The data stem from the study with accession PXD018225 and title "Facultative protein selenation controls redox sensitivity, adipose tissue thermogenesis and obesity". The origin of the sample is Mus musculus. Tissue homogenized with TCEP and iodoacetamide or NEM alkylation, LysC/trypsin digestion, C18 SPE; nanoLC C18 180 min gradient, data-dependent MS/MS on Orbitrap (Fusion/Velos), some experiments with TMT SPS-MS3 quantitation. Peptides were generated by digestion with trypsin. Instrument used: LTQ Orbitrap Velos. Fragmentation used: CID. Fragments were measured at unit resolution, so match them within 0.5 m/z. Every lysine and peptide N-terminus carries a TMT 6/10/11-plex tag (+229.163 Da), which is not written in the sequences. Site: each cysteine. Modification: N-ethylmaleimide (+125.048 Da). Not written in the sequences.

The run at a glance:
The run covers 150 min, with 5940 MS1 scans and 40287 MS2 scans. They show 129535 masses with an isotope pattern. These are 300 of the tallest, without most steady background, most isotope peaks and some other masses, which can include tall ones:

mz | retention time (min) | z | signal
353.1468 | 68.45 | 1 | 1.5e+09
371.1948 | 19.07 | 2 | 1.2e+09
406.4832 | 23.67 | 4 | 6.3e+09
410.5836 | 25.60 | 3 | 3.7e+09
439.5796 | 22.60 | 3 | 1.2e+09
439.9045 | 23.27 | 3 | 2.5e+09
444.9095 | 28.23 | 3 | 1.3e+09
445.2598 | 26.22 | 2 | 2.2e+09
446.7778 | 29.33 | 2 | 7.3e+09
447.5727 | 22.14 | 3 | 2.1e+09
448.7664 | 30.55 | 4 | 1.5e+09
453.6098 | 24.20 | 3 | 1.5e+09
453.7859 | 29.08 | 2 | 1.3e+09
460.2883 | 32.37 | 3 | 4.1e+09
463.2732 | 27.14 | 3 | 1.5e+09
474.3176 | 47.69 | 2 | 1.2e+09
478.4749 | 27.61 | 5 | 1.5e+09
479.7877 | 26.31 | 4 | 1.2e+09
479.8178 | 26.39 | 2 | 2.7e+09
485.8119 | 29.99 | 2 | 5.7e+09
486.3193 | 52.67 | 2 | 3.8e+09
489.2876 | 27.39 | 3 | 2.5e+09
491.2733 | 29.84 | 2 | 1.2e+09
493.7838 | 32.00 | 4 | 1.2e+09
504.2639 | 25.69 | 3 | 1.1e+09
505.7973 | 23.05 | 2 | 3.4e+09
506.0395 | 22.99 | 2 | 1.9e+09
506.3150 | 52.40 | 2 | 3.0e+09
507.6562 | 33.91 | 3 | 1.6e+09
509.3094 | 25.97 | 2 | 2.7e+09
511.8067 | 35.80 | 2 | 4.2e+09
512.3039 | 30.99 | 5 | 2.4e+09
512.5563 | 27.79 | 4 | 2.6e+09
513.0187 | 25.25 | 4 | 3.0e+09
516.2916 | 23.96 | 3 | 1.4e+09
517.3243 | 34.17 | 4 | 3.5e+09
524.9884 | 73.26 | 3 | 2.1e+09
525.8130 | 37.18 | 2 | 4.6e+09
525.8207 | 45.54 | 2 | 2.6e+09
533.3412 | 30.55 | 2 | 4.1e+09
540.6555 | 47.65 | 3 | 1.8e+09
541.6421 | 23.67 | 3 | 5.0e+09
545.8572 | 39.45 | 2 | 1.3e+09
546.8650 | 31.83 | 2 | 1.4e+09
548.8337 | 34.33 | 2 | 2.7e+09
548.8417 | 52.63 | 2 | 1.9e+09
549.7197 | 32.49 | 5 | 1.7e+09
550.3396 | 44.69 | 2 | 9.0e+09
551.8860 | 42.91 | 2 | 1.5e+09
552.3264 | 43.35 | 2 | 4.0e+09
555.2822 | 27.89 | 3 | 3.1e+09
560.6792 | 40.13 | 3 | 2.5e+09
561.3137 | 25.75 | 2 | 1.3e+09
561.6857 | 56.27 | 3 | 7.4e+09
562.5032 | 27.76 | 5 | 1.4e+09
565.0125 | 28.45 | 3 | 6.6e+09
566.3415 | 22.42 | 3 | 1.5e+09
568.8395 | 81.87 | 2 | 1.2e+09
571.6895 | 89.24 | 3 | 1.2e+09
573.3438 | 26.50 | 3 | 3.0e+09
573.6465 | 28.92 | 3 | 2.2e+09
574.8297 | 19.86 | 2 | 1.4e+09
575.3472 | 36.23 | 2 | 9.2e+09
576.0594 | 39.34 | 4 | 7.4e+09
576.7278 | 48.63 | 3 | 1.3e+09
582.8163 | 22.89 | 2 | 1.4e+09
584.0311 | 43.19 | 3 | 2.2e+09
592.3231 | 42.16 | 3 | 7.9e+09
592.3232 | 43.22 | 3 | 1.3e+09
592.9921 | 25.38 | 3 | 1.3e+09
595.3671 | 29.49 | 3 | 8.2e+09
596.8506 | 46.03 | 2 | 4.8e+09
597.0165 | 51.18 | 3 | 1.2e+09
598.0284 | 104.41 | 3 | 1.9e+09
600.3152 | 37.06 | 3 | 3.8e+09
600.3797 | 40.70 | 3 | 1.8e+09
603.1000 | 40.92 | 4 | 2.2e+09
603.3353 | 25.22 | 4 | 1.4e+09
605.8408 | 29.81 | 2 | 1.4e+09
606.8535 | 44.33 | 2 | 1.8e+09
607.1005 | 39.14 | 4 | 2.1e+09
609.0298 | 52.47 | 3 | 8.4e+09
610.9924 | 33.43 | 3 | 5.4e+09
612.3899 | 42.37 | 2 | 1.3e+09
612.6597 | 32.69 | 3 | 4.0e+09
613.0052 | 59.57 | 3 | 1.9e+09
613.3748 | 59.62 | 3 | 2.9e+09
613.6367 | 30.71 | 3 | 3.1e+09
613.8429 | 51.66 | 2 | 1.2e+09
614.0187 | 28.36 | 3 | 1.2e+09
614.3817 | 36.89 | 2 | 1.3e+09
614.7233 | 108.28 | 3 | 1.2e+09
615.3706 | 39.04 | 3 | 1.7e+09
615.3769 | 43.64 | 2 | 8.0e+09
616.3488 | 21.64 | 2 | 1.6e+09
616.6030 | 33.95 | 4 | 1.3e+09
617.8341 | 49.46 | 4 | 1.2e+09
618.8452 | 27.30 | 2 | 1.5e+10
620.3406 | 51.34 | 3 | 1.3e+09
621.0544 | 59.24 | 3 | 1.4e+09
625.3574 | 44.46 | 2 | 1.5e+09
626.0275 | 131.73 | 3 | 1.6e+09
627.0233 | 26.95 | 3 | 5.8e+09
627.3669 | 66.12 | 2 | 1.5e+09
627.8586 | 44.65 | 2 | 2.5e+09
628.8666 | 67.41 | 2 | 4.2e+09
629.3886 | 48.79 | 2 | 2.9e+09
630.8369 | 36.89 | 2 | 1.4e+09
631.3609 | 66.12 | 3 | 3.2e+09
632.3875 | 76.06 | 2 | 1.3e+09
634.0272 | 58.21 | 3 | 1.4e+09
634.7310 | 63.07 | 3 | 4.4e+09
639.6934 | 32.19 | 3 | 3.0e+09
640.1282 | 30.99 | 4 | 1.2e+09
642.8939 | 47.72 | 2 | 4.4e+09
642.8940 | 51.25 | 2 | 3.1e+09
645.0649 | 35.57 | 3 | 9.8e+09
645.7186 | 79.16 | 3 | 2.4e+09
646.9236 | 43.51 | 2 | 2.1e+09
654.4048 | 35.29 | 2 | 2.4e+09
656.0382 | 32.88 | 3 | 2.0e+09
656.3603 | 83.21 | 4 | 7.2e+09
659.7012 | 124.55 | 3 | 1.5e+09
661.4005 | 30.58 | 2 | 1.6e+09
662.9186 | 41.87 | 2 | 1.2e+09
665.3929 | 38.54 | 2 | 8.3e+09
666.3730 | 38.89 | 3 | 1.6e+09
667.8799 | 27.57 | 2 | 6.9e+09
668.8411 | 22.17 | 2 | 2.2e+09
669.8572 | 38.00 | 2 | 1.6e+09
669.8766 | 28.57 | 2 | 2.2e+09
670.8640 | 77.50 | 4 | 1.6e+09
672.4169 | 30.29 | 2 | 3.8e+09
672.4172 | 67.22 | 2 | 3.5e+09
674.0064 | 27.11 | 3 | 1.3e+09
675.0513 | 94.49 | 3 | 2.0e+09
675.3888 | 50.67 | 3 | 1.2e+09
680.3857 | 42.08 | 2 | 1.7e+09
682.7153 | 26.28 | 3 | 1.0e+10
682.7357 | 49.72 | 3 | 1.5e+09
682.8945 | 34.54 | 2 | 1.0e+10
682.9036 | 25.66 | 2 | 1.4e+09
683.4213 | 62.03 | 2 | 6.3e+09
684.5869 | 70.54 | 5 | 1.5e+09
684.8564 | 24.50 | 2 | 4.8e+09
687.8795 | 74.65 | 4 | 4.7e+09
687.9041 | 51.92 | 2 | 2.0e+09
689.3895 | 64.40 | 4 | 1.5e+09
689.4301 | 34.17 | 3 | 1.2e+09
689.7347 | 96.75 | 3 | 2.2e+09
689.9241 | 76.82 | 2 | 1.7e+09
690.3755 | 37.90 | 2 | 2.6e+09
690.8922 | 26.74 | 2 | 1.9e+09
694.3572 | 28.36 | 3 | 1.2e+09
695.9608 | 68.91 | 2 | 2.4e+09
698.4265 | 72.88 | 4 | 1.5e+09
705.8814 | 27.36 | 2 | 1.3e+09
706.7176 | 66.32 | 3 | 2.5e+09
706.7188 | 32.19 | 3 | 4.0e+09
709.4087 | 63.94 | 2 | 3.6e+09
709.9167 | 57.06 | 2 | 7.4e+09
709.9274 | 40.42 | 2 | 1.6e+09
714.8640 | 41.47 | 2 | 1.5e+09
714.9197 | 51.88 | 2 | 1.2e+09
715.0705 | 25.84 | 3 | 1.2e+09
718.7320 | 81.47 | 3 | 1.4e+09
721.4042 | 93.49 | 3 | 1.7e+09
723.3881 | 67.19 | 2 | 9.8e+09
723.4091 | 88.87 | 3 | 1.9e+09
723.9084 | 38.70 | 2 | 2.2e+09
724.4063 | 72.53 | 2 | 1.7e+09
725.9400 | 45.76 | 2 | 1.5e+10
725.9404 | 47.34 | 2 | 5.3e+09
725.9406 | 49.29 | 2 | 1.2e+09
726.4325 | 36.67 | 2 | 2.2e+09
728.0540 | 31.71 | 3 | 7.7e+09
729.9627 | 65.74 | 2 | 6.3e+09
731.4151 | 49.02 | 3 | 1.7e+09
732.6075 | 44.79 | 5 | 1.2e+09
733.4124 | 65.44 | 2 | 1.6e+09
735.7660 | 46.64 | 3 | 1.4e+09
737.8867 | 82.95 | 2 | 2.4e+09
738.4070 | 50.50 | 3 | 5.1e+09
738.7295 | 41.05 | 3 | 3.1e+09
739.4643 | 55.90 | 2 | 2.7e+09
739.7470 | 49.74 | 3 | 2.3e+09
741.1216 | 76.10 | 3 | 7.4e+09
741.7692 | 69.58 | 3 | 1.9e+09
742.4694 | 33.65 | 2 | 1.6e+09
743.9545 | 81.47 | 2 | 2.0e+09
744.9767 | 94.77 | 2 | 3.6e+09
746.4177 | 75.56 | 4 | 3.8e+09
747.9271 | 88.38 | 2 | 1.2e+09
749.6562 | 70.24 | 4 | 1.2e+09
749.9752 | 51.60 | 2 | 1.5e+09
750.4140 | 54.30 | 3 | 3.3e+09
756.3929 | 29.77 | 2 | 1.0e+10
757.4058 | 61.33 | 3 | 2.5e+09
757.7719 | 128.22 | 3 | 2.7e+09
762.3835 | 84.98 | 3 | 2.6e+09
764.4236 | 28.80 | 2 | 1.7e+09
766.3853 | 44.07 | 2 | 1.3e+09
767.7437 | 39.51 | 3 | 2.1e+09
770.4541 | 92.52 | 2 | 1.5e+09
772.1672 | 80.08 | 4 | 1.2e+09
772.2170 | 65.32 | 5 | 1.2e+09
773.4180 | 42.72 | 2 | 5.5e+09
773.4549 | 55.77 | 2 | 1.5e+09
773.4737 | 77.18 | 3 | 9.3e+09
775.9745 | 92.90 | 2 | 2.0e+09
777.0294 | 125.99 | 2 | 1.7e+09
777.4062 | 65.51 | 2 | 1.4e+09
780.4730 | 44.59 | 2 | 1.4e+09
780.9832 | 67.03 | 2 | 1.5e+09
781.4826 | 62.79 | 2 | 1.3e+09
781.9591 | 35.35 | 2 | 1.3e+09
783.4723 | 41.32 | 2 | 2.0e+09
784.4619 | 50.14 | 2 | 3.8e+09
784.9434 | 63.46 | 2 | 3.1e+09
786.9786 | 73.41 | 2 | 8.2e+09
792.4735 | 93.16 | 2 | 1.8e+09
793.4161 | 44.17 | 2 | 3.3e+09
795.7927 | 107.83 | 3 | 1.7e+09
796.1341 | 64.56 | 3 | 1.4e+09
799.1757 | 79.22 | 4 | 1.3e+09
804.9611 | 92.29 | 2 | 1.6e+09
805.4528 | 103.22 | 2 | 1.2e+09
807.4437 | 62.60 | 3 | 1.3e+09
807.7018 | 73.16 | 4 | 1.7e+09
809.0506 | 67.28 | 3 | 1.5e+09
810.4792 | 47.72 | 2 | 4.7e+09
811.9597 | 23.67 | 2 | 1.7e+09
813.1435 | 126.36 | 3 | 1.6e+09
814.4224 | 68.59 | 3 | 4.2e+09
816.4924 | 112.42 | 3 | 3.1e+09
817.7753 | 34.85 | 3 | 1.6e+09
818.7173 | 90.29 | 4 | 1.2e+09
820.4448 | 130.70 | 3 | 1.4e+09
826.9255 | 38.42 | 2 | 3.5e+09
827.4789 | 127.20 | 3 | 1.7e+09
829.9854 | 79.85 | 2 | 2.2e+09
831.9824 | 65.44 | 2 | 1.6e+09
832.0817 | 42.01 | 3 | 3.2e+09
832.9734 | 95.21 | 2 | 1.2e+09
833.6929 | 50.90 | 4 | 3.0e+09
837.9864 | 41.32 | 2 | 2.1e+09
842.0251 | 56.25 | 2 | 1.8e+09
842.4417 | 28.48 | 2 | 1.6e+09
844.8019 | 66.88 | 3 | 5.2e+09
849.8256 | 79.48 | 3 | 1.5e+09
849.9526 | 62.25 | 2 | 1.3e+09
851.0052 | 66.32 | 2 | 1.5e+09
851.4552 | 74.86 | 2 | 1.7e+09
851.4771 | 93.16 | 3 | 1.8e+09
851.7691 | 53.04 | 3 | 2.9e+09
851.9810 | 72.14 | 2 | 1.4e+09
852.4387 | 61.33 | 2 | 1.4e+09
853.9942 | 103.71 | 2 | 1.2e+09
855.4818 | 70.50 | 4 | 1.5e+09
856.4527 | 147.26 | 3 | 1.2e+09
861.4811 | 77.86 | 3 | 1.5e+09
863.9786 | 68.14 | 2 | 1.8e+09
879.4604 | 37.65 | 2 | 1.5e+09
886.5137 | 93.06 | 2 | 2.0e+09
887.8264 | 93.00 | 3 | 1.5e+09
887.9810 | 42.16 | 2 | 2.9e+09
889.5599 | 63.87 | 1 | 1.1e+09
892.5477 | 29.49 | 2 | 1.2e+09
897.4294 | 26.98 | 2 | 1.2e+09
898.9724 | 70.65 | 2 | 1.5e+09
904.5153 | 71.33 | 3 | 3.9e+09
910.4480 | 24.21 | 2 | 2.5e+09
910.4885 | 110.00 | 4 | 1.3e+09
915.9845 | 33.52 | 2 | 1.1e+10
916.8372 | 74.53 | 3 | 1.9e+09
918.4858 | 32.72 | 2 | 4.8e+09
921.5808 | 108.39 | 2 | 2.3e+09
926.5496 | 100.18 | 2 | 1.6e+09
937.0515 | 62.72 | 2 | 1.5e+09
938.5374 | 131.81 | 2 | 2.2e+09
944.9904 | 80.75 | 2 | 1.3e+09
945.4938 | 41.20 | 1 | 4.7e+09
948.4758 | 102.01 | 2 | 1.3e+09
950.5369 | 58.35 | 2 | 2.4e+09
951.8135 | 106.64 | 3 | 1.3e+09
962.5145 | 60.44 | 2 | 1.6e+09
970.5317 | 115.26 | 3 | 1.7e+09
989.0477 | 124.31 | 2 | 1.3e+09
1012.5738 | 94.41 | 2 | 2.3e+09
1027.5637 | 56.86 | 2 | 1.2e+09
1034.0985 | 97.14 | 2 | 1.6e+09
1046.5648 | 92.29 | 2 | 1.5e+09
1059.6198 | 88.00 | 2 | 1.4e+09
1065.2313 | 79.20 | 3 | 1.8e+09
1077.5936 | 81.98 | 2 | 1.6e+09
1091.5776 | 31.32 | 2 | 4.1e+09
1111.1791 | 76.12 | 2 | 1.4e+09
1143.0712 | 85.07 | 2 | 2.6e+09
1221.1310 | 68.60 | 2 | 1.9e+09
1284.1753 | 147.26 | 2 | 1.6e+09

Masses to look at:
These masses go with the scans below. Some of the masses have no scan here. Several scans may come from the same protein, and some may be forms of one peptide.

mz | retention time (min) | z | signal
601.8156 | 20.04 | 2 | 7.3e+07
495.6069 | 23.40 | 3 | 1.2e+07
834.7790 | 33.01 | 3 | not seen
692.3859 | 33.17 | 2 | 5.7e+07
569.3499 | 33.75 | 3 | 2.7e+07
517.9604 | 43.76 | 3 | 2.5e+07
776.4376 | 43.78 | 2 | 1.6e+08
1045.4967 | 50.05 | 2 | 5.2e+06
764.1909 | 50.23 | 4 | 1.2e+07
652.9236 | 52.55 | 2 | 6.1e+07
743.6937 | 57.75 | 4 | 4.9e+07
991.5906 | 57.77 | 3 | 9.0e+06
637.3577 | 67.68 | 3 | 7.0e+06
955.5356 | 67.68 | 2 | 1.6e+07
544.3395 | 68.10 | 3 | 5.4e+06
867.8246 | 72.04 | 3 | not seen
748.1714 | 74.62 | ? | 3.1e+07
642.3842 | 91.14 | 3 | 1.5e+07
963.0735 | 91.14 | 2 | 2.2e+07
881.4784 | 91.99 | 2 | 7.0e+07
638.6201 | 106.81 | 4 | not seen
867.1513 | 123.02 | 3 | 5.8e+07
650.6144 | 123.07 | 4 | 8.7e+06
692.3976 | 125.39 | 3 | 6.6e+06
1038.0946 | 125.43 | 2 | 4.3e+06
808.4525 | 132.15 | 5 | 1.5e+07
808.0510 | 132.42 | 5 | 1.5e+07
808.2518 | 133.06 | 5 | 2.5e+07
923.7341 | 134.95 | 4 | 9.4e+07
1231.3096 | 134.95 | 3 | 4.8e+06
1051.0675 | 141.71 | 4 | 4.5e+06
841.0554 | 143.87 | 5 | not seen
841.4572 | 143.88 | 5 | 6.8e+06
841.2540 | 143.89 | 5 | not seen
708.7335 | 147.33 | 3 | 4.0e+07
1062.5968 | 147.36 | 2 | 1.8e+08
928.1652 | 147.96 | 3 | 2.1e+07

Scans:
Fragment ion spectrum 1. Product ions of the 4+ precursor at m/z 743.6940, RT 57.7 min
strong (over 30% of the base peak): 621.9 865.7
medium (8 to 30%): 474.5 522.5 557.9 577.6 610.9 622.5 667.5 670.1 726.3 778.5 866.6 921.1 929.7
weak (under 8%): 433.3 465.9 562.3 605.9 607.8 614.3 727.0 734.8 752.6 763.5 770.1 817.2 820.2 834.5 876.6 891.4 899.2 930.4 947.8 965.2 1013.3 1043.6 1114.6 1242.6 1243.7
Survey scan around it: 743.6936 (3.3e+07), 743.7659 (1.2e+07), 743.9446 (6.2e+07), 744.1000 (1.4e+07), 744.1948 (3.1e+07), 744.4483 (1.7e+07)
Matches: {"RSVSEAALAQPEGLLGTDTLKK": 0.99}
Fragment annotation: y12^2+ = 865.7, b10^2+ = 621.9, b9^2+ = 557.9, y12^3+ = 577.6, y7^2+ = 610.9, b8^2+ = 522.5, y4^2+ = 474.5, y8^2+ = 667.5, y13^2+ or y4-H2O = 929.7, b12-NH3^2+ or b12-H2O^2+ = 726.3, y10^2+ = 752.6, y14^2+ = 965.2, b10 = 1242.6, y11^2+ = 817.2, b10 isotope = 1243.7, b14^2+ = 820.2, b9 = 1114.6, b15^2+ = 876.6, b7 = 930.4, b12^2+ = 734.8, b8 = 1043.6, y4 = 947.8, b13^2+ = 763.5

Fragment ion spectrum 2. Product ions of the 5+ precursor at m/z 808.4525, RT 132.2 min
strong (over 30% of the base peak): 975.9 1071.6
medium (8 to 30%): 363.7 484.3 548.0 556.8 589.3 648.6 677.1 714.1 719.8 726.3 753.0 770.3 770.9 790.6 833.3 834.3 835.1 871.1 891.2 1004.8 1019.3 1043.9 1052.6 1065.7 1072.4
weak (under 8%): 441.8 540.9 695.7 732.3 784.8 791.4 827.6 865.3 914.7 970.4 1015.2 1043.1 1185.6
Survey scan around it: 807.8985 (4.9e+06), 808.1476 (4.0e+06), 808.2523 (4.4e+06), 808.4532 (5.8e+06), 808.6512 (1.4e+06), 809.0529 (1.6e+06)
Matches: {"LMDHVGTEPSMKEDQVIQLMNTIFSKK with an M+2 precursor": 0.95}
Fragment annotation: y19^3+ = 975.9, y22^3+ = 1071.6, y7^2+ = 648.6, b16^3+ = 753.0, b18^3+ = 833.3, b17^3+ = 790.6, y11^2+ = 891.2, b14^3+ = 677.1, b8^2+ = 556.8, b4^2+ = 363.7, y21^3+ = 1052.6, b15^3+ = 719.8, b4 = 726.3, y13^2+ = 1004.8, y4^2+ = 484.3, b3 = 589.3, y5^2+ = 540.9, b17^2+ = 1185.6, b6^2+ = 441.8, b14^2+ = 1015.2

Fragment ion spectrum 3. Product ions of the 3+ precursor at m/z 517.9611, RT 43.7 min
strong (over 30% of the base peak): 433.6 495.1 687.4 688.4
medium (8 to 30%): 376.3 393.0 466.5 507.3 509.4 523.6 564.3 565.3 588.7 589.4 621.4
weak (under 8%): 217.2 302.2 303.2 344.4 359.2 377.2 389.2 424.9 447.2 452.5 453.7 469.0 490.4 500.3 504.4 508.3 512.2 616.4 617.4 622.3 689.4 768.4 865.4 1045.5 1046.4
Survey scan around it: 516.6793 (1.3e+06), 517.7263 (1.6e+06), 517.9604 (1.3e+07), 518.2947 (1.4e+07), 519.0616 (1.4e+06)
Matches: {"TDVAAPFGGMK": 0.99}
Fragment annotation: y6^2+ = 433.6, b5 = 687.4, b8^2+ = 495.1, b5 isotope = 688.4, y1 = 376.3, y3 = 564.3, b9^2+ = 523.6, y4 = 621.4, b6^2+ = 393.0, b7^2+ = 466.5, y2 = 507.3, b10^2+ = 588.7, y3 isotope = 565.3, y7^2+ = 469.0, y4 isotope = 622.3, y1 isotope = 377.2, b4 = 616.4, y1-NH3 = 359.2, y2 isotope = 508.3, y5 = 768.4, y2-NH3 = 490.4, b5^2+ = 344.4, b4 isotope = 617.4, b9 = 1045.5, y6 = 865.4, y8^2+ = 504.4

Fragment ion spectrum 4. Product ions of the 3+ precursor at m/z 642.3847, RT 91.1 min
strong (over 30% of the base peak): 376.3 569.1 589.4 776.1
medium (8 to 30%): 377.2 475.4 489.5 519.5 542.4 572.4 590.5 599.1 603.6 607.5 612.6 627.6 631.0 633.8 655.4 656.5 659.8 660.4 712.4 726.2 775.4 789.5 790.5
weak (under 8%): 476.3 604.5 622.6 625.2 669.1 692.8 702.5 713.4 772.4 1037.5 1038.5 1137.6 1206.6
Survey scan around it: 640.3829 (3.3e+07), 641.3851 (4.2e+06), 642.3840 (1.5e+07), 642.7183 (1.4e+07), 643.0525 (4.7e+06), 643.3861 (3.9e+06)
Matches: {"IAGAIGPCVSLNVK": 0.99}
Fragment annotation: y1 = 376.3, y3 = 589.4, b9^2+ = 569.1, b13^2+ = 775.4, b10^2+ = 612.6, b10-H2O^2+ = 603.6, b5 = 655.4, y2 = 475.4, y3 isotope = 590.5, b6 = 712.4, b8^2+ = 519.5, y1 isotope = 377.2, y5 = 789.5, b12^2+ = 726.2, y8^2+ = 607.5, b5 isotope = 656.5, b11-H2O^2+ = 659.8, y3-NH3 = 572.4, b4 = 542.4, b6 isotope = 713.4, y5-NH3 = 772.4, y4 = 702.5, y2 isotope = 476.3, b11^2+ = 669.1, y10^2+ = 692.8, b8 = 1037.5

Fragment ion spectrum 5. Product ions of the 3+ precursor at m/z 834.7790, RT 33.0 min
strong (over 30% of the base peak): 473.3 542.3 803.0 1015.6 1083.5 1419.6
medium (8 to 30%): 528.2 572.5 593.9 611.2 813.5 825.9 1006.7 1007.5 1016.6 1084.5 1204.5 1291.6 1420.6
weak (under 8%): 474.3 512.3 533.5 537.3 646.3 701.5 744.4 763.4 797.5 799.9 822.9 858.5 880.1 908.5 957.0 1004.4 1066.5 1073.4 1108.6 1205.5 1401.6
Matches: {"LQETSDTSLSQPQNGDVPK": 0.99}
Fragment annotation: b17^2+ = 1015.6, y2 = 473.3, b11 = 1419.6, y8^2+ = 542.3, y8 = 1083.5, b17-H2O^2+ = 1006.7, b9-H2O^2+ = 593.9, b9 = 1204.5, b11 isotope = 1420.6, y8 isotope = 1084.5, b10 = 1291.6, y5 = 744.4, b7 = 1004.4, y2 isotope = 474.3, b11-H2O = 1401.6, b14^2+ = 880.1, b10^2+ = 646.3, b15^2+ = 908.5, b16-H2O^2+ = 957.0, y6 = 858.5, b9 isotope = 1205.5, b8-H2O = 1073.4, b13^2+ = 822.9, y8-NH3 = 1066.5

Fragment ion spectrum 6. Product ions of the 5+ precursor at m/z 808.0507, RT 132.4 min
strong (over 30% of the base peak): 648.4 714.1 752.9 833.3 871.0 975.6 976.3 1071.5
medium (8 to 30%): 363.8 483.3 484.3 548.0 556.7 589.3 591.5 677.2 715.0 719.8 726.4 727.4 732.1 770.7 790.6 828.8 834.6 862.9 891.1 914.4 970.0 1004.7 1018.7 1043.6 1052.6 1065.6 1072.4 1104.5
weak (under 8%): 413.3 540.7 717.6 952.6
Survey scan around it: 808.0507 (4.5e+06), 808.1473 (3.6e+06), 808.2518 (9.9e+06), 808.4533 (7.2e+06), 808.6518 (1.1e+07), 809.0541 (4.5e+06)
Matches: {"LMDHVGTEPSMKEDQVIQLMNTIFSKK": 0.99}
Fragment annotation: y22^3+ = 1071.5, y19^3+ = 975.6, b16^3+ = 752.9, b18^3+ = 833.3, b19^3+ = 871.0, y7^2+ = 648.4, y10^2+ = 834.6, y9^2+ = 770.7, b17^3+ = 790.6, b8^2+ = 556.7, b14^3+ = 677.2, b4^2+ = 363.8, y21^3+ = 1052.6, b15^3+ = 719.8, b4 = 726.4, y11^2+ = 891.1, y13^2+ = 1004.7, b3 = 589.3, y6^2+ = 591.5, y17^3+ or b20^3+ = 914.4, y23^3+ = 1104.5, b4 isotope = 727.4, b21^3+ = 952.6, b5^2+ = 413.3, y5^2+ = 540.7

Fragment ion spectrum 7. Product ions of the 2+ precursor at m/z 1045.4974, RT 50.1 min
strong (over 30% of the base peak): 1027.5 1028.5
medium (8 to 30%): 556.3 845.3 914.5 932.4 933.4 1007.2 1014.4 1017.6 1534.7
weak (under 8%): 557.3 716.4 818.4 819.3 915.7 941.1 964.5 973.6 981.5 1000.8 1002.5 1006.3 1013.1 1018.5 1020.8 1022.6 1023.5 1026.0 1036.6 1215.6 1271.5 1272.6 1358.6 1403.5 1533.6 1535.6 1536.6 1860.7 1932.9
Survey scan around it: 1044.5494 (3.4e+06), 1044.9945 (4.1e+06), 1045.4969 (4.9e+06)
Matches: {"GPGDMMGPQ[Deamidated]GLSPEEMAR": 0.50}
Fragment annotation: y8 = 932.4, y8-H2O = 914.5, y14 = 1534.7, y8 isotope = 933.4, y16-H2O^2+ or y16-NH3^2+ = 845.3, b4 = 556.3, precursor-H2O^2+ = 1036.6, y14 isotope = 1535.6, y12 = 1272.6, y8-H2O isotope = 915.7, y7 = 819.3, b6 = 818.4, b11 = 1271.5, y11 = 1215.6, b12 = 1358.6, y13 = 1403.5, b4 isotope = 557.3

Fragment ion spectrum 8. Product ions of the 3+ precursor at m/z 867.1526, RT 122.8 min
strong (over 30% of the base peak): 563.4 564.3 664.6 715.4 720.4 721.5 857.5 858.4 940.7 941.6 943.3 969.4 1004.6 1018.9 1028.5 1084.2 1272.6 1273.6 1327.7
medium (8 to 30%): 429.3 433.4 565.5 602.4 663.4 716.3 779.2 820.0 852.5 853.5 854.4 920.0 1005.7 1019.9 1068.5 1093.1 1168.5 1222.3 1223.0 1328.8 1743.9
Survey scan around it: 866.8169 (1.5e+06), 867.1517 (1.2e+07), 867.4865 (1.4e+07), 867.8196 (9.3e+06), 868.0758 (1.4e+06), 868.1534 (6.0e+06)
Matches: {"WEGLPQQGFPIIFHGVMGK": 0.99}
Fragment annotation: y5 = 720.4, b4 = 715.4, b9 = 1272.6, y10^2+ = 664.6, b9 isotope = 1273.6, y15^2+ = 943.3, b8^2+ = 563.4, y3 = 564.3, b16^2+ = 1018.9, y7 = 1004.6, b14^2+ = 940.7, b15^2+ = 969.4, y5 isotope = 721.5, b17^2+ = 1084.2, y6 = 857.5, y10 = 1327.7, y17^2+ = 1028.5, b4 isotope = 716.3, y10 isotope = 1328.8, y7 isotope = 1005.7, y3 isotope = 565.5, b7 = 1068.5, b3 = 602.4, y6^2+ = 429.3, y2 = 433.4, y4 = 663.4

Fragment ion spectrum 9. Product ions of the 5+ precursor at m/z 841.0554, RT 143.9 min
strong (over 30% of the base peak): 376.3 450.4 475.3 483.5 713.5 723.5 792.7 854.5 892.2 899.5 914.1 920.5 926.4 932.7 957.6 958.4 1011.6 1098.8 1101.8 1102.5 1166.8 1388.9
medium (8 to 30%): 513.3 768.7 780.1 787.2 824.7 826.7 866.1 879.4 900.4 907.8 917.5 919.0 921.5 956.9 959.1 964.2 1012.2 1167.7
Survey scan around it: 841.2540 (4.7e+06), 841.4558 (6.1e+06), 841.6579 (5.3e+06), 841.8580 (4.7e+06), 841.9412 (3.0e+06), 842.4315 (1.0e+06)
Matches: {"LGLPIGQGGFGCIYLADTNSSKPVGSDAPCVVK": 0.90}
Fragment annotation: y11^2+ = 713.5, y5^2+ = 450.4, y2 = 475.3, y26^3+ = 1098.8, y23^3+ = 1011.6, b22^2+ = 1388.9, b20^2+ = 1166.8, y12^2+ = 892.2, y1 = 376.3, y5 = 899.5, b5 = 723.5, y19^3+ = 824.7, b3 = 513.3, b14^2+ = 866.1

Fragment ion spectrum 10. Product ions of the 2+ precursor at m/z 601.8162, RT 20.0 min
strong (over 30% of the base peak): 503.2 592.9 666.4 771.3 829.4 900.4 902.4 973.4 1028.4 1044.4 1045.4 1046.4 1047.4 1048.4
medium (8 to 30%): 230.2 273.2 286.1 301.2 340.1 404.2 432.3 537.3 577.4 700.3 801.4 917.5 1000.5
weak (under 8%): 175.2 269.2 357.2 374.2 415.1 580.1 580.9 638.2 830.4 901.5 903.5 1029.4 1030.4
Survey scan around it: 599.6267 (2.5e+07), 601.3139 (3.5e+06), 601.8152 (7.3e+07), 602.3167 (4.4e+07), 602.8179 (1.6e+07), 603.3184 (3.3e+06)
Matches: {"AMAYYAQR": 0.99}
Fragment annotation: b5 = 829.4, b4 = 666.4, b6 = 900.4, y7 = 902.4, b7 = 1028.4, y6 = 771.3, precursor-H2O^2+ = 592.9, b3 = 503.2, y5 = 700.3, b1 = 301.2, b2 = 432.3, a1 = 273.2, a5 = 801.4, y4 = 537.3, y2-NH3 = 286.1, a7 = 1000.5, a2 = 404.2, y7 isotope = 903.5, y1 = 175.2, b7 isotope = 1029.4, b5 isotope = 830.4, y3 = 374.2, y3-NH3 = 357.2, y4^2+ = 269.2, b6 isotope = 901.5

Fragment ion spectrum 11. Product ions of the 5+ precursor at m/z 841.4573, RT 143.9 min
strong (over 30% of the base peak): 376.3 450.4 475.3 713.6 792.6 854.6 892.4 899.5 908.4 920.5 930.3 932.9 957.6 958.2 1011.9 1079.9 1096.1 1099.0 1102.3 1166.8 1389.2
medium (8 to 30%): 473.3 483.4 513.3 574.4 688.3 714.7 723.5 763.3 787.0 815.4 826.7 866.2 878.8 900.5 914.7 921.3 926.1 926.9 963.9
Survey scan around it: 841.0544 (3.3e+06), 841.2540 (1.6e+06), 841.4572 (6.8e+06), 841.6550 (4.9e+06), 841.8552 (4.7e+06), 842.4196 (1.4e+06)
Matches: {"LGLPIGQGGFGCIYLADTNSSKPVGSDAPCVVK with an M+2 precursor": 0.85}
Fragment annotation: y5^2+ = 450.4, y11^2+ = 713.6, b16^2+ = 958.2, y2 = 475.3, b7 = 908.4, b20^2+ = 1166.8, y1 = 376.3, y25^3+ = 1079.9, b22^2+ = 1389.2, y5 = 899.5, y18^3+ = 787.0, y20^3+ = 878.8, b3 = 513.3, b5 = 723.5, b8^2+ = 483.4, b14^2+ = 866.2, y3 = 574.4, y17^3+ = 763.3

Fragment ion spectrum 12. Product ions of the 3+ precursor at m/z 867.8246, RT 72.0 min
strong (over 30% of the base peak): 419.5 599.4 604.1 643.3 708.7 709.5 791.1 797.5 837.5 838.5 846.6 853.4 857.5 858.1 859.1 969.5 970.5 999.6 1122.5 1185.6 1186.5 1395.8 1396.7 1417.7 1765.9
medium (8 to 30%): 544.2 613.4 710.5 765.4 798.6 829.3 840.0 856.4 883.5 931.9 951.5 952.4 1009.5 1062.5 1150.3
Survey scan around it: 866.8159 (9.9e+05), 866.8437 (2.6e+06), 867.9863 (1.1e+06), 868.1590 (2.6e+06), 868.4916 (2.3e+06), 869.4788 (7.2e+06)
Matches: {"SPQTPSQMVPLPSANPPGPLK": 0.90}
Fragment annotation: y6^2+ = 419.5, y6 = 837.5, y10^2+ = 604.1, b9 = 1185.6, y12^2+ = 708.7, b11 isotope = 1396.7, b11 = 1395.8, b18-H2O^2+ = 999.6, y6 isotope = 838.5, b4 = 643.3, y16^2+ or b16^2+ = 931.9, y7 = 951.5

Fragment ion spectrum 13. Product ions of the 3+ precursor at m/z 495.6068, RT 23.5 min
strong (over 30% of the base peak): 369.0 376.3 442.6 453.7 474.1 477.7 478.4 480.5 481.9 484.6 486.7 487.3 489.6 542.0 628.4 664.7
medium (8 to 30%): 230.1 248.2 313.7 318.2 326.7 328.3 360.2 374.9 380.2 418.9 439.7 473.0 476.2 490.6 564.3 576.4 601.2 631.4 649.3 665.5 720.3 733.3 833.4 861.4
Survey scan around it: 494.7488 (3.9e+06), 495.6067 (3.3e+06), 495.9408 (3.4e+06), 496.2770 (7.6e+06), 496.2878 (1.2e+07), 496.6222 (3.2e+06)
Matches: {"RHELAFVCR": 0.95}
Fragment annotation: y7^2+ = 481.9, precursor-H2O^3+ = 489.6, b7^2+ = 542.0, y5 = 720.3, y6 = 833.4, b5^2+ = 418.9, b3^2+ = 326.7, y4 = 649.3

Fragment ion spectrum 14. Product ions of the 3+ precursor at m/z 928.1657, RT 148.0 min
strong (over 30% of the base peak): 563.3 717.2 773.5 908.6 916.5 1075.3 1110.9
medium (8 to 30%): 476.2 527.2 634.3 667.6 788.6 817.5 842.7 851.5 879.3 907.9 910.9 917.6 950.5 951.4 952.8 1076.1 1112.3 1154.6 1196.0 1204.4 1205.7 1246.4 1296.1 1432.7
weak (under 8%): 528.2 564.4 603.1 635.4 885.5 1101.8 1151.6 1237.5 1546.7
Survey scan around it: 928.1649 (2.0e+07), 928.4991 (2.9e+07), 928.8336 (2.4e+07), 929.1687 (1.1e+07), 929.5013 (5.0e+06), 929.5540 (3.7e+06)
Matches: {"AFWNITEIEVLSSLANMASTTVR": 0.90}
Fragment annotation: b18^2+ = 1110.9, y20^2+ or b17^2+ = 1075.3, b11^2+ = 773.5, y5 = 563.3, b22-H2O^2+ or b22-NH3^2+ = 1296.1, y8 = 879.3, y9 = 950.5, b19^2+ = 1154.6, y6 or b3 = 634.3, y9 isotope = 951.4, b13-H2O^2+ = 851.5, b14-H2O^2+ = 907.9, y17^2+ = 910.9, b21-H2O^2+ = 1246.4, b10 = 1432.7, y4 = 476.2, b20^2+ or b8 = 1204.4, b8^2+ = 603.1, y5 isotope = 564.4, y12 = 1237.5

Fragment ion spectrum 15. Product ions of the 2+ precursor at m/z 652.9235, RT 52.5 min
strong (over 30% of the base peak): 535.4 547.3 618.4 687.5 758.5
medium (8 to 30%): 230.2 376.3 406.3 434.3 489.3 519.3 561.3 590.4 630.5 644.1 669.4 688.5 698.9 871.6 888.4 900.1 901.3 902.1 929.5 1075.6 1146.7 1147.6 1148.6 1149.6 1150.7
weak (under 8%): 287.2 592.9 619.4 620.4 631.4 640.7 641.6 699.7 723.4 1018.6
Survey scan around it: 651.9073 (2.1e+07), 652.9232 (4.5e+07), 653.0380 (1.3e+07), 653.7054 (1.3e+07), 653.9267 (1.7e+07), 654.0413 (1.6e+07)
Matches: {"GFLAPTLK": 0.99}
Fragment annotation: y4 = 687.5, b4 = 618.4, b3 = 547.3, y5 = 758.5, b2 = 434.3, precursor-H2O^2+ = 644.1, y1 = 376.3, y6 = 871.6, y3 = 590.4, y4-H2O = 669.4, y4 isotope = 688.5, y2 = 489.3, a2 = 406.3, b7 = 929.5, a3 = 519.3, y7 = 1018.6, b4 isotope = 619.4, b1 = 287.2

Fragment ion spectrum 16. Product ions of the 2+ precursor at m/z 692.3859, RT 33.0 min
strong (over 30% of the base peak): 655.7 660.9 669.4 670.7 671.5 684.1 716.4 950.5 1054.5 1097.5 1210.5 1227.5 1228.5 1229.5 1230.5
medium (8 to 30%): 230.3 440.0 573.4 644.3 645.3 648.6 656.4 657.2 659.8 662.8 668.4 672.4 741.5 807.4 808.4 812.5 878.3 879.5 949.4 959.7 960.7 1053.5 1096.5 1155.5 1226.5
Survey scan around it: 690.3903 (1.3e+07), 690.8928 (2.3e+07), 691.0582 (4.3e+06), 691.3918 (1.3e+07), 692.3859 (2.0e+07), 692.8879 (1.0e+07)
Matches: {"TNQAYAAFLR": 0.90}
Fragment annotation: b4 = 644.3, b7 = 949.4, b5 = 807.4, b6 = 878.3, b3 = 573.4, b8 = 1096.5, y9 = 1053.5

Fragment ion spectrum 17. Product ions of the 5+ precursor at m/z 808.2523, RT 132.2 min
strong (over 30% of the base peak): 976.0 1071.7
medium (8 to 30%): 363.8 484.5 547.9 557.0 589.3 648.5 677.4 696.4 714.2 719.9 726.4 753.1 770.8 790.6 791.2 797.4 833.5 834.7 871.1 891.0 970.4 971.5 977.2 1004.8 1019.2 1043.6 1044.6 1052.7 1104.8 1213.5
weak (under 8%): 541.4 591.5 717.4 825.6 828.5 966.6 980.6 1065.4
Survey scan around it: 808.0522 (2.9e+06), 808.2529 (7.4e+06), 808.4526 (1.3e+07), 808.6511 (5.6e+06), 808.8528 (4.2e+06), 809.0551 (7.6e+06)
Matches: {"LMDHVGTEPSMKEDQVIQLMNTIFSKK with an M+1 precursor": 0.90}
Fragment annotation: y19^3+ = 976.0, y22^3+ = 1071.7, b18^3+ = 833.5, b16^3+ = 753.1, y7^2+ = 648.5, b8^2+ = 557.0, y9^2+ = 770.8, y11^2+ = 891.0, b15^3+ = 719.9, b17^3+ = 790.6, b3 = 589.3, b4 = 726.4, b4^2+ = 363.8, y13^2+ = 1004.8, a5 = 797.4, y4^2+ = 484.5, b14^3+ = 677.4, y22-H2O^3+ = 1065.4, b5 = 825.6, y6^2+ = 591.5, b7-NH3 = 966.6

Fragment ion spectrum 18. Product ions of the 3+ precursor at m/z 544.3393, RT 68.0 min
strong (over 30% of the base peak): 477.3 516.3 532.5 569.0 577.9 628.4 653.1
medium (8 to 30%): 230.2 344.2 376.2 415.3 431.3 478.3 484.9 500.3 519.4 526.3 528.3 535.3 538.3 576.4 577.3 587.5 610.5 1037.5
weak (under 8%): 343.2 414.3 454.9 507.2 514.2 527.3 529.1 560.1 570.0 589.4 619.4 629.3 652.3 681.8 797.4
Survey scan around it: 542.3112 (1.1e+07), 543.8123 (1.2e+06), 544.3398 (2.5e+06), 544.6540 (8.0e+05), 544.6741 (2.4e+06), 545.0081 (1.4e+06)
Matches: {"IMIPINGSVTK": 0.99}
Fragment annotation: b9-H2O^2+ = 569.0, y2 = 477.3, b9^2+ = 577.9, b10^2+ = 628.4, y1 = 376.2, b8-H2O^2+ = 519.4, b8^2+ = 528.3, b3 = 587.5, y2 isotope = 478.3, b7^2+ = 484.9, precursor-H2O^3+ = 538.3, y3 = 576.4, b5 = 797.4, b1 = 343.2, b10-H2O^2+ = 619.4

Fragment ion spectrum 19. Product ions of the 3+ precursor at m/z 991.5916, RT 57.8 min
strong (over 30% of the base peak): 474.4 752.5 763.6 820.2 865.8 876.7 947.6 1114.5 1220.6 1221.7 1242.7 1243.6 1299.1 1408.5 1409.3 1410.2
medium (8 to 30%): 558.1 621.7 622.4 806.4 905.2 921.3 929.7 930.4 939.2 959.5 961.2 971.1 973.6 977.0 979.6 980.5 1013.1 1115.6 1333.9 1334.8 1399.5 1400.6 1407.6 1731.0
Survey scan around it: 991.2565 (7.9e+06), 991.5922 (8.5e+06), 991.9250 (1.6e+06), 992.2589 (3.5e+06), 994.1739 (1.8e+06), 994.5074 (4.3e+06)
Matches: {"RSVSEAALAQPEGLLGTDTLKK with an M+1 precursor": 0.90}
Fragment annotation: y12^2+ = 865.8, y7 = 1220.6, b10 = 1242.7, y4^2+ = 474.4, y4 = 947.6, b21^2+ = 1299.1, b14^2+ = 820.2, b10 isotope = 1243.6, y7 isotope = 1221.7, b13^2+ = 763.6, y10^2+ = 752.5, b15^2+ = 876.7, b9 = 1114.5, b10^2+ = 621.7, y8 = 1333.9, b9 isotope = 1115.6, b7 = 930.4, b16^2+ = 905.2, y13^2+ = 929.7, b9^2+ = 558.1, b18^2+ = 1013.1, y8 isotope = 1334.8

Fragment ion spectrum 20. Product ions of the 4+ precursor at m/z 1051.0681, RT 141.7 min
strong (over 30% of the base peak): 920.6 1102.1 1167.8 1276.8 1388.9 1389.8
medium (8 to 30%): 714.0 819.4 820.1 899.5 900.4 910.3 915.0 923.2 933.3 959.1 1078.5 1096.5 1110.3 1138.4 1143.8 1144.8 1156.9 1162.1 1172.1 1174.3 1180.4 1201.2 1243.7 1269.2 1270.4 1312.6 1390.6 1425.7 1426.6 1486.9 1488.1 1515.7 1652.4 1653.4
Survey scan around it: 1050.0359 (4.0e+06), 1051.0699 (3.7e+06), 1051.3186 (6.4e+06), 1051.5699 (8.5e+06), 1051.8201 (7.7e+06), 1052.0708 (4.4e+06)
Matches: {"LGLPIGQGGFGCIYLADTNSSKPVGSDAPCVVK": 0.60}
Fragment annotation: b22^2+ = 1388.9, y5 = 899.5, y5 isotope = 900.4, y22^2+ = 1488.1, y11 = 1425.7, b21-H2O^2+ = 1201.2, b25^2+ = 1515.7, b24^2+ = 1486.9

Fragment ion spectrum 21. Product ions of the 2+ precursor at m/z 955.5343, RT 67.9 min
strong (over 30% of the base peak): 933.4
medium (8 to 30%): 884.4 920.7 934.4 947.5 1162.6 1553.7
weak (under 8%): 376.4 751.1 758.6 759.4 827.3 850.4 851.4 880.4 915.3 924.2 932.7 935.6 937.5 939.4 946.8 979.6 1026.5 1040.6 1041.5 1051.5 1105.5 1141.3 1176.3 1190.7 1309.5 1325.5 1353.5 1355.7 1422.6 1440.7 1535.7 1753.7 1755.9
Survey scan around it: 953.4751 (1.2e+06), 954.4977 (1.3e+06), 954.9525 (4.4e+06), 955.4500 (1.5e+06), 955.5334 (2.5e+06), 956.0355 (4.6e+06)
Matches: {"QLSYEEAEELIK": 0.90}
Fragment annotation: b8-NH3 = 1162.6, precursor-H2O^2+ = 946.8, y1 = 376.4, b5 = 850.4, b6 = 979.6

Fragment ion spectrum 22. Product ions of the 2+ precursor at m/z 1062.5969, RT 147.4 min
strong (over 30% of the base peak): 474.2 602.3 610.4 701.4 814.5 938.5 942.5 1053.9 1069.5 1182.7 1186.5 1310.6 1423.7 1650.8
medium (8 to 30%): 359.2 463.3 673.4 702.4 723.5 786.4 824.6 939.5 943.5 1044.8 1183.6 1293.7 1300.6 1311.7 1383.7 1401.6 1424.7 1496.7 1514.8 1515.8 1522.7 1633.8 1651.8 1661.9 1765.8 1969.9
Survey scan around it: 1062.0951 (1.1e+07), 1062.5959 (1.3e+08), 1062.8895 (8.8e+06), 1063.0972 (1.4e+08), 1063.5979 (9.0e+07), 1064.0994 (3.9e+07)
Matches: {"EDQVIQLMNTIFSK": 0.99}
Fragment annotation: b5 = 814.5, b4 = 701.4, b6 = 942.5, y9 = 1310.6, b2 = 474.2, y12 = 1650.8, y10 = 1423.7, y8 = 1182.7, y6 = 938.5, y3 = 610.4, precursor-H2O^2+ = 1053.9, b3 = 602.3, b8 = 1186.5, y7 = 1069.5, y5 = 824.6, b10 = 1401.6, b9 = 1300.6, b11 = 1514.8, b11-H2O = 1496.7, y10 isotope = 1424.7, y9-NH3 = 1293.7, b6 isotope = 943.5, a4 = 673.4, y2 = 463.3, y12 isotope = 1651.8, y4 = 723.5, y9 isotope = 1311.7, y8 isotope = 1183.6, y11 = 1522.7, y13 = 1765.8, b12 = 1661.9, a12 or y12-NH3 = 1633.8, a5 = 786.4, b4 isotope = 702.4, b1 = 359.2, b11 isotope = 1515.8, y6 isotope = 939.5, b10-H2O = 1383.7

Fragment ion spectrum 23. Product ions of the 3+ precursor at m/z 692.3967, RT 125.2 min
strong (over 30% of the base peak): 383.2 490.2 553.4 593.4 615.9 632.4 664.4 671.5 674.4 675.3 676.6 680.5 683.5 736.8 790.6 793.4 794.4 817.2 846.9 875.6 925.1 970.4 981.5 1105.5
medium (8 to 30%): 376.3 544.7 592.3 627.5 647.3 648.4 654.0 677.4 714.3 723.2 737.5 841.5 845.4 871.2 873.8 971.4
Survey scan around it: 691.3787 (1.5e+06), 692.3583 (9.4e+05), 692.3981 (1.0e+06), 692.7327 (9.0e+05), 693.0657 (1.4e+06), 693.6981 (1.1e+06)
Matches: {"EQALGLEPTLGQLLGVAH": 0.90}
Fragment annotation: b14^2+ = 846.9, b7 = 970.4, y11^2+ = 553.4, b13^2+ = 790.6, b10-H2O^2+ = 632.4, y8 = 794.4, y11 = 1105.5, y13^2+ = 674.4, b4 = 671.5, b15^2+ = 875.6, y4 = 383.2, b16^2+ = 925.1, b7 isotope = 971.4, b6 = 841.5, y7 = 737.5, y11-NH3^2+ or y11-H2O^2+ = 544.7

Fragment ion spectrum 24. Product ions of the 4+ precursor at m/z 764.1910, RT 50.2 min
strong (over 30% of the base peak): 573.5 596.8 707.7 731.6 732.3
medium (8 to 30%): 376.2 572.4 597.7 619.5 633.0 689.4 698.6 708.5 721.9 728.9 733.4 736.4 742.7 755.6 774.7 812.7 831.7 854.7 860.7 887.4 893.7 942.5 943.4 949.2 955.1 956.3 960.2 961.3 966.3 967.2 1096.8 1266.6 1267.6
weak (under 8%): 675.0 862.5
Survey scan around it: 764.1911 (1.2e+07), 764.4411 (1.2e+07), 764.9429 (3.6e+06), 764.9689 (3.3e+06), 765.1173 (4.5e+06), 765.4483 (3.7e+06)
Matches: {"AIGSKDDGKLDFSAVENGSVK": 0.99}
Fragment annotation: b11^3+ = 596.8, b15^3+ = 731.6, b7^2+ = 573.5, b14^3+ = 698.6, b17^3+ = 812.7, b16^3+ = 774.7, b19^3+ = 860.7, y14^2+ = 955.1, y10 = 1266.6, b18^3+ = 831.7, y4 = 619.5, y1 = 376.2, y7-H2O = 943.4, y10 isotope = 1267.6, b20^3+ = 893.7, b15^2+ = 1096.8, y6 = 862.5, b13^3+ = 675.0

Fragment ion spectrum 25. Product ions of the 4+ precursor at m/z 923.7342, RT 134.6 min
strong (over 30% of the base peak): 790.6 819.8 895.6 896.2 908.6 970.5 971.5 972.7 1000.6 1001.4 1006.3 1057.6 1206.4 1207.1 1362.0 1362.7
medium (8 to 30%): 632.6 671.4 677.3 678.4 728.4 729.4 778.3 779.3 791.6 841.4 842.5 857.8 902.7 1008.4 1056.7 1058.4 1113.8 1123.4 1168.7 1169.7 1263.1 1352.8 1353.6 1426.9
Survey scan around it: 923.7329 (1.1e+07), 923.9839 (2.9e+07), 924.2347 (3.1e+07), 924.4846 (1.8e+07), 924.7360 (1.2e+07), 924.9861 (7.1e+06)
Relative to scan 23, this peptide measures about 1616.74 Da heavier. Shared peaks include scan 23's b4, b6, b7 and b13^2+. Shifted by that mass, divided by the ion's charge: that scan's y11^2+ to 1362.0 (y25^2+ here).
Matches: {"EQALGLEPTLGQLLGVAHHFDLDTETPANGYR": 0.90}
Fragment annotation: y18^2+ = 1000.6, b7 = 970.5, y25^2+ = 1362.0, b7 isotope = 971.5, y22^2+ = 1206.4, b23^3+ = 895.6, b13^2+ = 790.6, b21^3+ = 819.8, y6 = 677.3, y20^2+ = 1113.8, b5 = 728.4, b6 = 841.4, y9 = 1008.4, y23^2+ = 1263.1, y6 isotope = 678.4, b4 = 671.4, b9 or y21-H2O^2+ = 1168.7, y7 = 778.3, b5 isotope = 729.4, y10 = 1123.4, y25-H2O^2+ = 1352.8

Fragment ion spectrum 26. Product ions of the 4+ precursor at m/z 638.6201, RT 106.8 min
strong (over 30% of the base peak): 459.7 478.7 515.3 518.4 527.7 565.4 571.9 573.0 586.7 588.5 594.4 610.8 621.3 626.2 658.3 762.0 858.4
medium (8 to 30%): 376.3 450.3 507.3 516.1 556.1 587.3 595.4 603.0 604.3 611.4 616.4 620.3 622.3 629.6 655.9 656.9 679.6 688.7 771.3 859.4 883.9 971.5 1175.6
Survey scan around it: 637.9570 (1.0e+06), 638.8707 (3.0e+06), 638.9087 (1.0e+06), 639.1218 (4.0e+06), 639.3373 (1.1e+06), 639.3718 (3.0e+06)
Matches: {"KVVEDLPHGFLSLAALCR": 0.99}
Fragment annotation: y10^2+ = 588.5, b5^2+ = 515.3, b10^3+ = 527.7, b9^3+ = 478.7, b11^3+ = 565.4, b6^2+ = 571.9, y7 = 858.4, y5 = 658.3, b12^3+ = 594.4, y13^2+ = 762.0, y17^3+ or b14^3+ = 655.9, b7^2+ = 620.3, y8 = 971.5, b15^3+ = 679.6, y4 or b1 = 587.3, y6 = 771.3, y10 = 1175.6, y7 isotope = 859.4, y15^2+ = 883.9, b8^2+ = 688.7

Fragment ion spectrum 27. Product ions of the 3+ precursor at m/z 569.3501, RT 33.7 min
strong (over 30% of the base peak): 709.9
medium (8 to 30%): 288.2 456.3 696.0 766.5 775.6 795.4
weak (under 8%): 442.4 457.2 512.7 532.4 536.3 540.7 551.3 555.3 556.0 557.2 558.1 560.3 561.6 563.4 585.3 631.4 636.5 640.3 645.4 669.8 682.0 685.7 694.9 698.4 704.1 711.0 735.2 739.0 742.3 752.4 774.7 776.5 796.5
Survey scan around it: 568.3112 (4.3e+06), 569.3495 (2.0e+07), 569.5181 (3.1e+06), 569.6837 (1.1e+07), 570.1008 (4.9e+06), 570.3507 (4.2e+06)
Matches: {"NIIQGRPLPAELR": 0.99}
Fragment annotation: b11^2+ = 709.9, y2 = 288.2, y7 = 795.4, b6^2+ = 456.3, b12^2+ = 766.5, b10^2+ = 645.4, y5 = 585.3, y7 isotope = 796.5

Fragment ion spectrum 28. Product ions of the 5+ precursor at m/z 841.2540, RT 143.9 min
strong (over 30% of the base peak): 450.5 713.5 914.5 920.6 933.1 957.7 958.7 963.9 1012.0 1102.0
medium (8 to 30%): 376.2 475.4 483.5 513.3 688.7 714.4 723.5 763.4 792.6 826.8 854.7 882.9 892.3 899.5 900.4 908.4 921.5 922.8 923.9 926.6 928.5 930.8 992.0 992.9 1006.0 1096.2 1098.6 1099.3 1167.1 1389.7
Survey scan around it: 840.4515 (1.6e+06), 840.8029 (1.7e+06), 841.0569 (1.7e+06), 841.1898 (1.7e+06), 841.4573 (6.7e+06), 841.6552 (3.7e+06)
Matches: {"LGLPIGQGGFGCIYLADTN[Deamidated]SSKPVGSDAPCVVK": 0.35, "LGLPIGQGGFGCIYLADTNSSKPVGSDAPCVVK with an M+1 precursor": 0.25, "LGLPIGQ[Deamidated]GGFGCIYLADTNSSKPVGSDAPCVVK": 0.15}
Fragment annotation, taking the likeliest candidate: b16^2+ = 957.7, y23^3+ = 1012.0, y11^2+ = 713.5, y5^2+ = 450.5, b20^2+ = 1167.1, y2 = 475.4, y5 = 899.5, y1 = 376.2, b8^2+ = 483.5, y26^3+ = 1099.3, y12^2+ = 892.3, b5 = 723.5, b7 = 908.4, b22^2+ = 1389.7, b3 = 513.3

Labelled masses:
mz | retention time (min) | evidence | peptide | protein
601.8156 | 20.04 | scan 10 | AMAYYAQR | Lipe
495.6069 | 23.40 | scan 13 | RHELAFVCR | Helz2
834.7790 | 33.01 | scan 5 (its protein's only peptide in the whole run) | LQETSDTSLSQPQNGDVPK | Ddx18 (rests on one peptide)
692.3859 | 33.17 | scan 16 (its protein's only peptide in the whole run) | TNQAYAAFLR | Pitpnm1 (rests on one peptide)
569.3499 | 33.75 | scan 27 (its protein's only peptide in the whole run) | NIIQGRPLPAELR | Tbc1d23 (rests on one peptide)
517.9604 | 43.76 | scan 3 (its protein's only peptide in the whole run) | TDVAAPFGGMK | Aldh1l2 (rests on one peptide)
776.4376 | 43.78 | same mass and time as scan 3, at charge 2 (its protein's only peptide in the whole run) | TDVAAPFGGMK | Aldh1l2 (rests on one peptide)
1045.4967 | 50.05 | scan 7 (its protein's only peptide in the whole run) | GPGDMMGPQ[Deamidated]GLSPEEMAR (only a guess) | Bcl9l, if the peptide is right (rests on one peptide)
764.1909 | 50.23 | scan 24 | AIGSKDDGKLDFSAVENGSVK | Vrk1
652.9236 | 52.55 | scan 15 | GFLAPTLK | Helz2
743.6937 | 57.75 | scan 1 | RSVSEAALAQPEGLLGTDTLKK | Lipe
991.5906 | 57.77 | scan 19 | RSVSEAALAQPEGLLGTDTLKK with an M+1 precursor | Lipe
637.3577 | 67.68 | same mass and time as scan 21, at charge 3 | QLSYEEAEELIK | Helz2
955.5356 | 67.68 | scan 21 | QLSYEEAEELIK | Helz2
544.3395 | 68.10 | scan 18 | IMIPINGSVTK | Helz2
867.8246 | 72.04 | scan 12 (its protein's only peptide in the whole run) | SPQTPSQMVPLPSANPPGPLK | Bcl9l (rests on one peptide)
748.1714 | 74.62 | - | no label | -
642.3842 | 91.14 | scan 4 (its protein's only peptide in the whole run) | IAGAIGPCVSLNVK | Sec23b (rests on one peptide)
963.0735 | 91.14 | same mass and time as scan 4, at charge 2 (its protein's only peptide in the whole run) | IAGAIGPCVSLNVK | Sec23b (rests on one peptide)
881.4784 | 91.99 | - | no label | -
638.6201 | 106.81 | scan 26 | KVVEDLPHGFLSLAALCR | Lipe
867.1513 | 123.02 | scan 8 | WEGLPQQGFPIIFHGVMGK | Mov10
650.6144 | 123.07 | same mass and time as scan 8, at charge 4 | WEGLPQQGFPIIFHGVMGK | Mov10
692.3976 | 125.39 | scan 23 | EQALGLEPTLGQLLGVAH | Lipe
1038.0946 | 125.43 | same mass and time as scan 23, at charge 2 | EQALGLEPTLGQLLGVAH | Lipe
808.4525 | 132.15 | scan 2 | LMDHVGTEPSMKEDQVIQLMNTIFSKK with an M+2 precursor | Rpn2
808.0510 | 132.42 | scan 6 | LMDHVGTEPSMKEDQVIQLMNTIFSKK | Rpn2
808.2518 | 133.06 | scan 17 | LMDHVGTEPSMKEDQVIQLMNTIFSKK with an M+1 precursor | Rpn2
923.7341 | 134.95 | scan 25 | EQALGLEPTLGQLLGVAHHFDLDTETPANGYR | Lipe
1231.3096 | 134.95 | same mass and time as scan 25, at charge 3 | EQALGLEPTLGQLLGVAHHFDLDTETPANGYR | Lipe
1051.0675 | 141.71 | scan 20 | LGLPIGQGGFGCIYLADTNSSKPVGSDAPCVVK (uncertain) | Vrk1, if the peptide is right
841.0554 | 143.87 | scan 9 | LGLPIGQGGFGCIYLADTNSSKPVGSDAPCVVK | Vrk1
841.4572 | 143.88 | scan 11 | LGLPIGQGGFGCIYLADTNSSKPVGSDAPCVVK with an M+2 precursor | Vrk1
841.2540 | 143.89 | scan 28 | LGLPIGQGGFGCIYLADTN[Deamidated]SSKPVGSDAPCVVK (only a guess) | Vrk1, if the peptide is right
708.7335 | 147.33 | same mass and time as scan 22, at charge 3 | EDQVIQLMNTIFSK | Rpn2
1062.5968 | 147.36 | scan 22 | EDQVIQLMNTIFSK | Rpn2
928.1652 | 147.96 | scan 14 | AFWNITEIEVLSSLANMASTTVR | Lipe

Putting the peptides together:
- Scans 1, 10, 14, 19, 23, 25 and 26: 6 peptides of Hormone-sensitive lipase (Lipe, P54310). These scans cover residues 42-73, 123-130, 240-262, 556-577 and 717-734 of its 759 residues.
- Scans 2, 6, 17 and 22: 2 peptides of Dolichyl-diphosphooligosaccharide--protein glycosyltransferase subunit 2 (Rpn2, Q9DBG6). These scans cover residues 218-244 of its 631 residues.
- Scans 9, 11 and 24: 2 peptides of Serine/threonine-protein kinase VRK1 (Vrk1, Q80X41). These scans cover residues 39-71 and 330-350 of its 440 residues. Scans 20 and 28 may belong here too.
- Scans 13, 15, 18 and 21: 4 peptides of 3'-5' exoribonuclease HELZ2 (Helz2, E9QAM5). These scans cover residues 1432-1440, 1448-1458, 1688-1699 and 2125-2132 of its 2947 residues.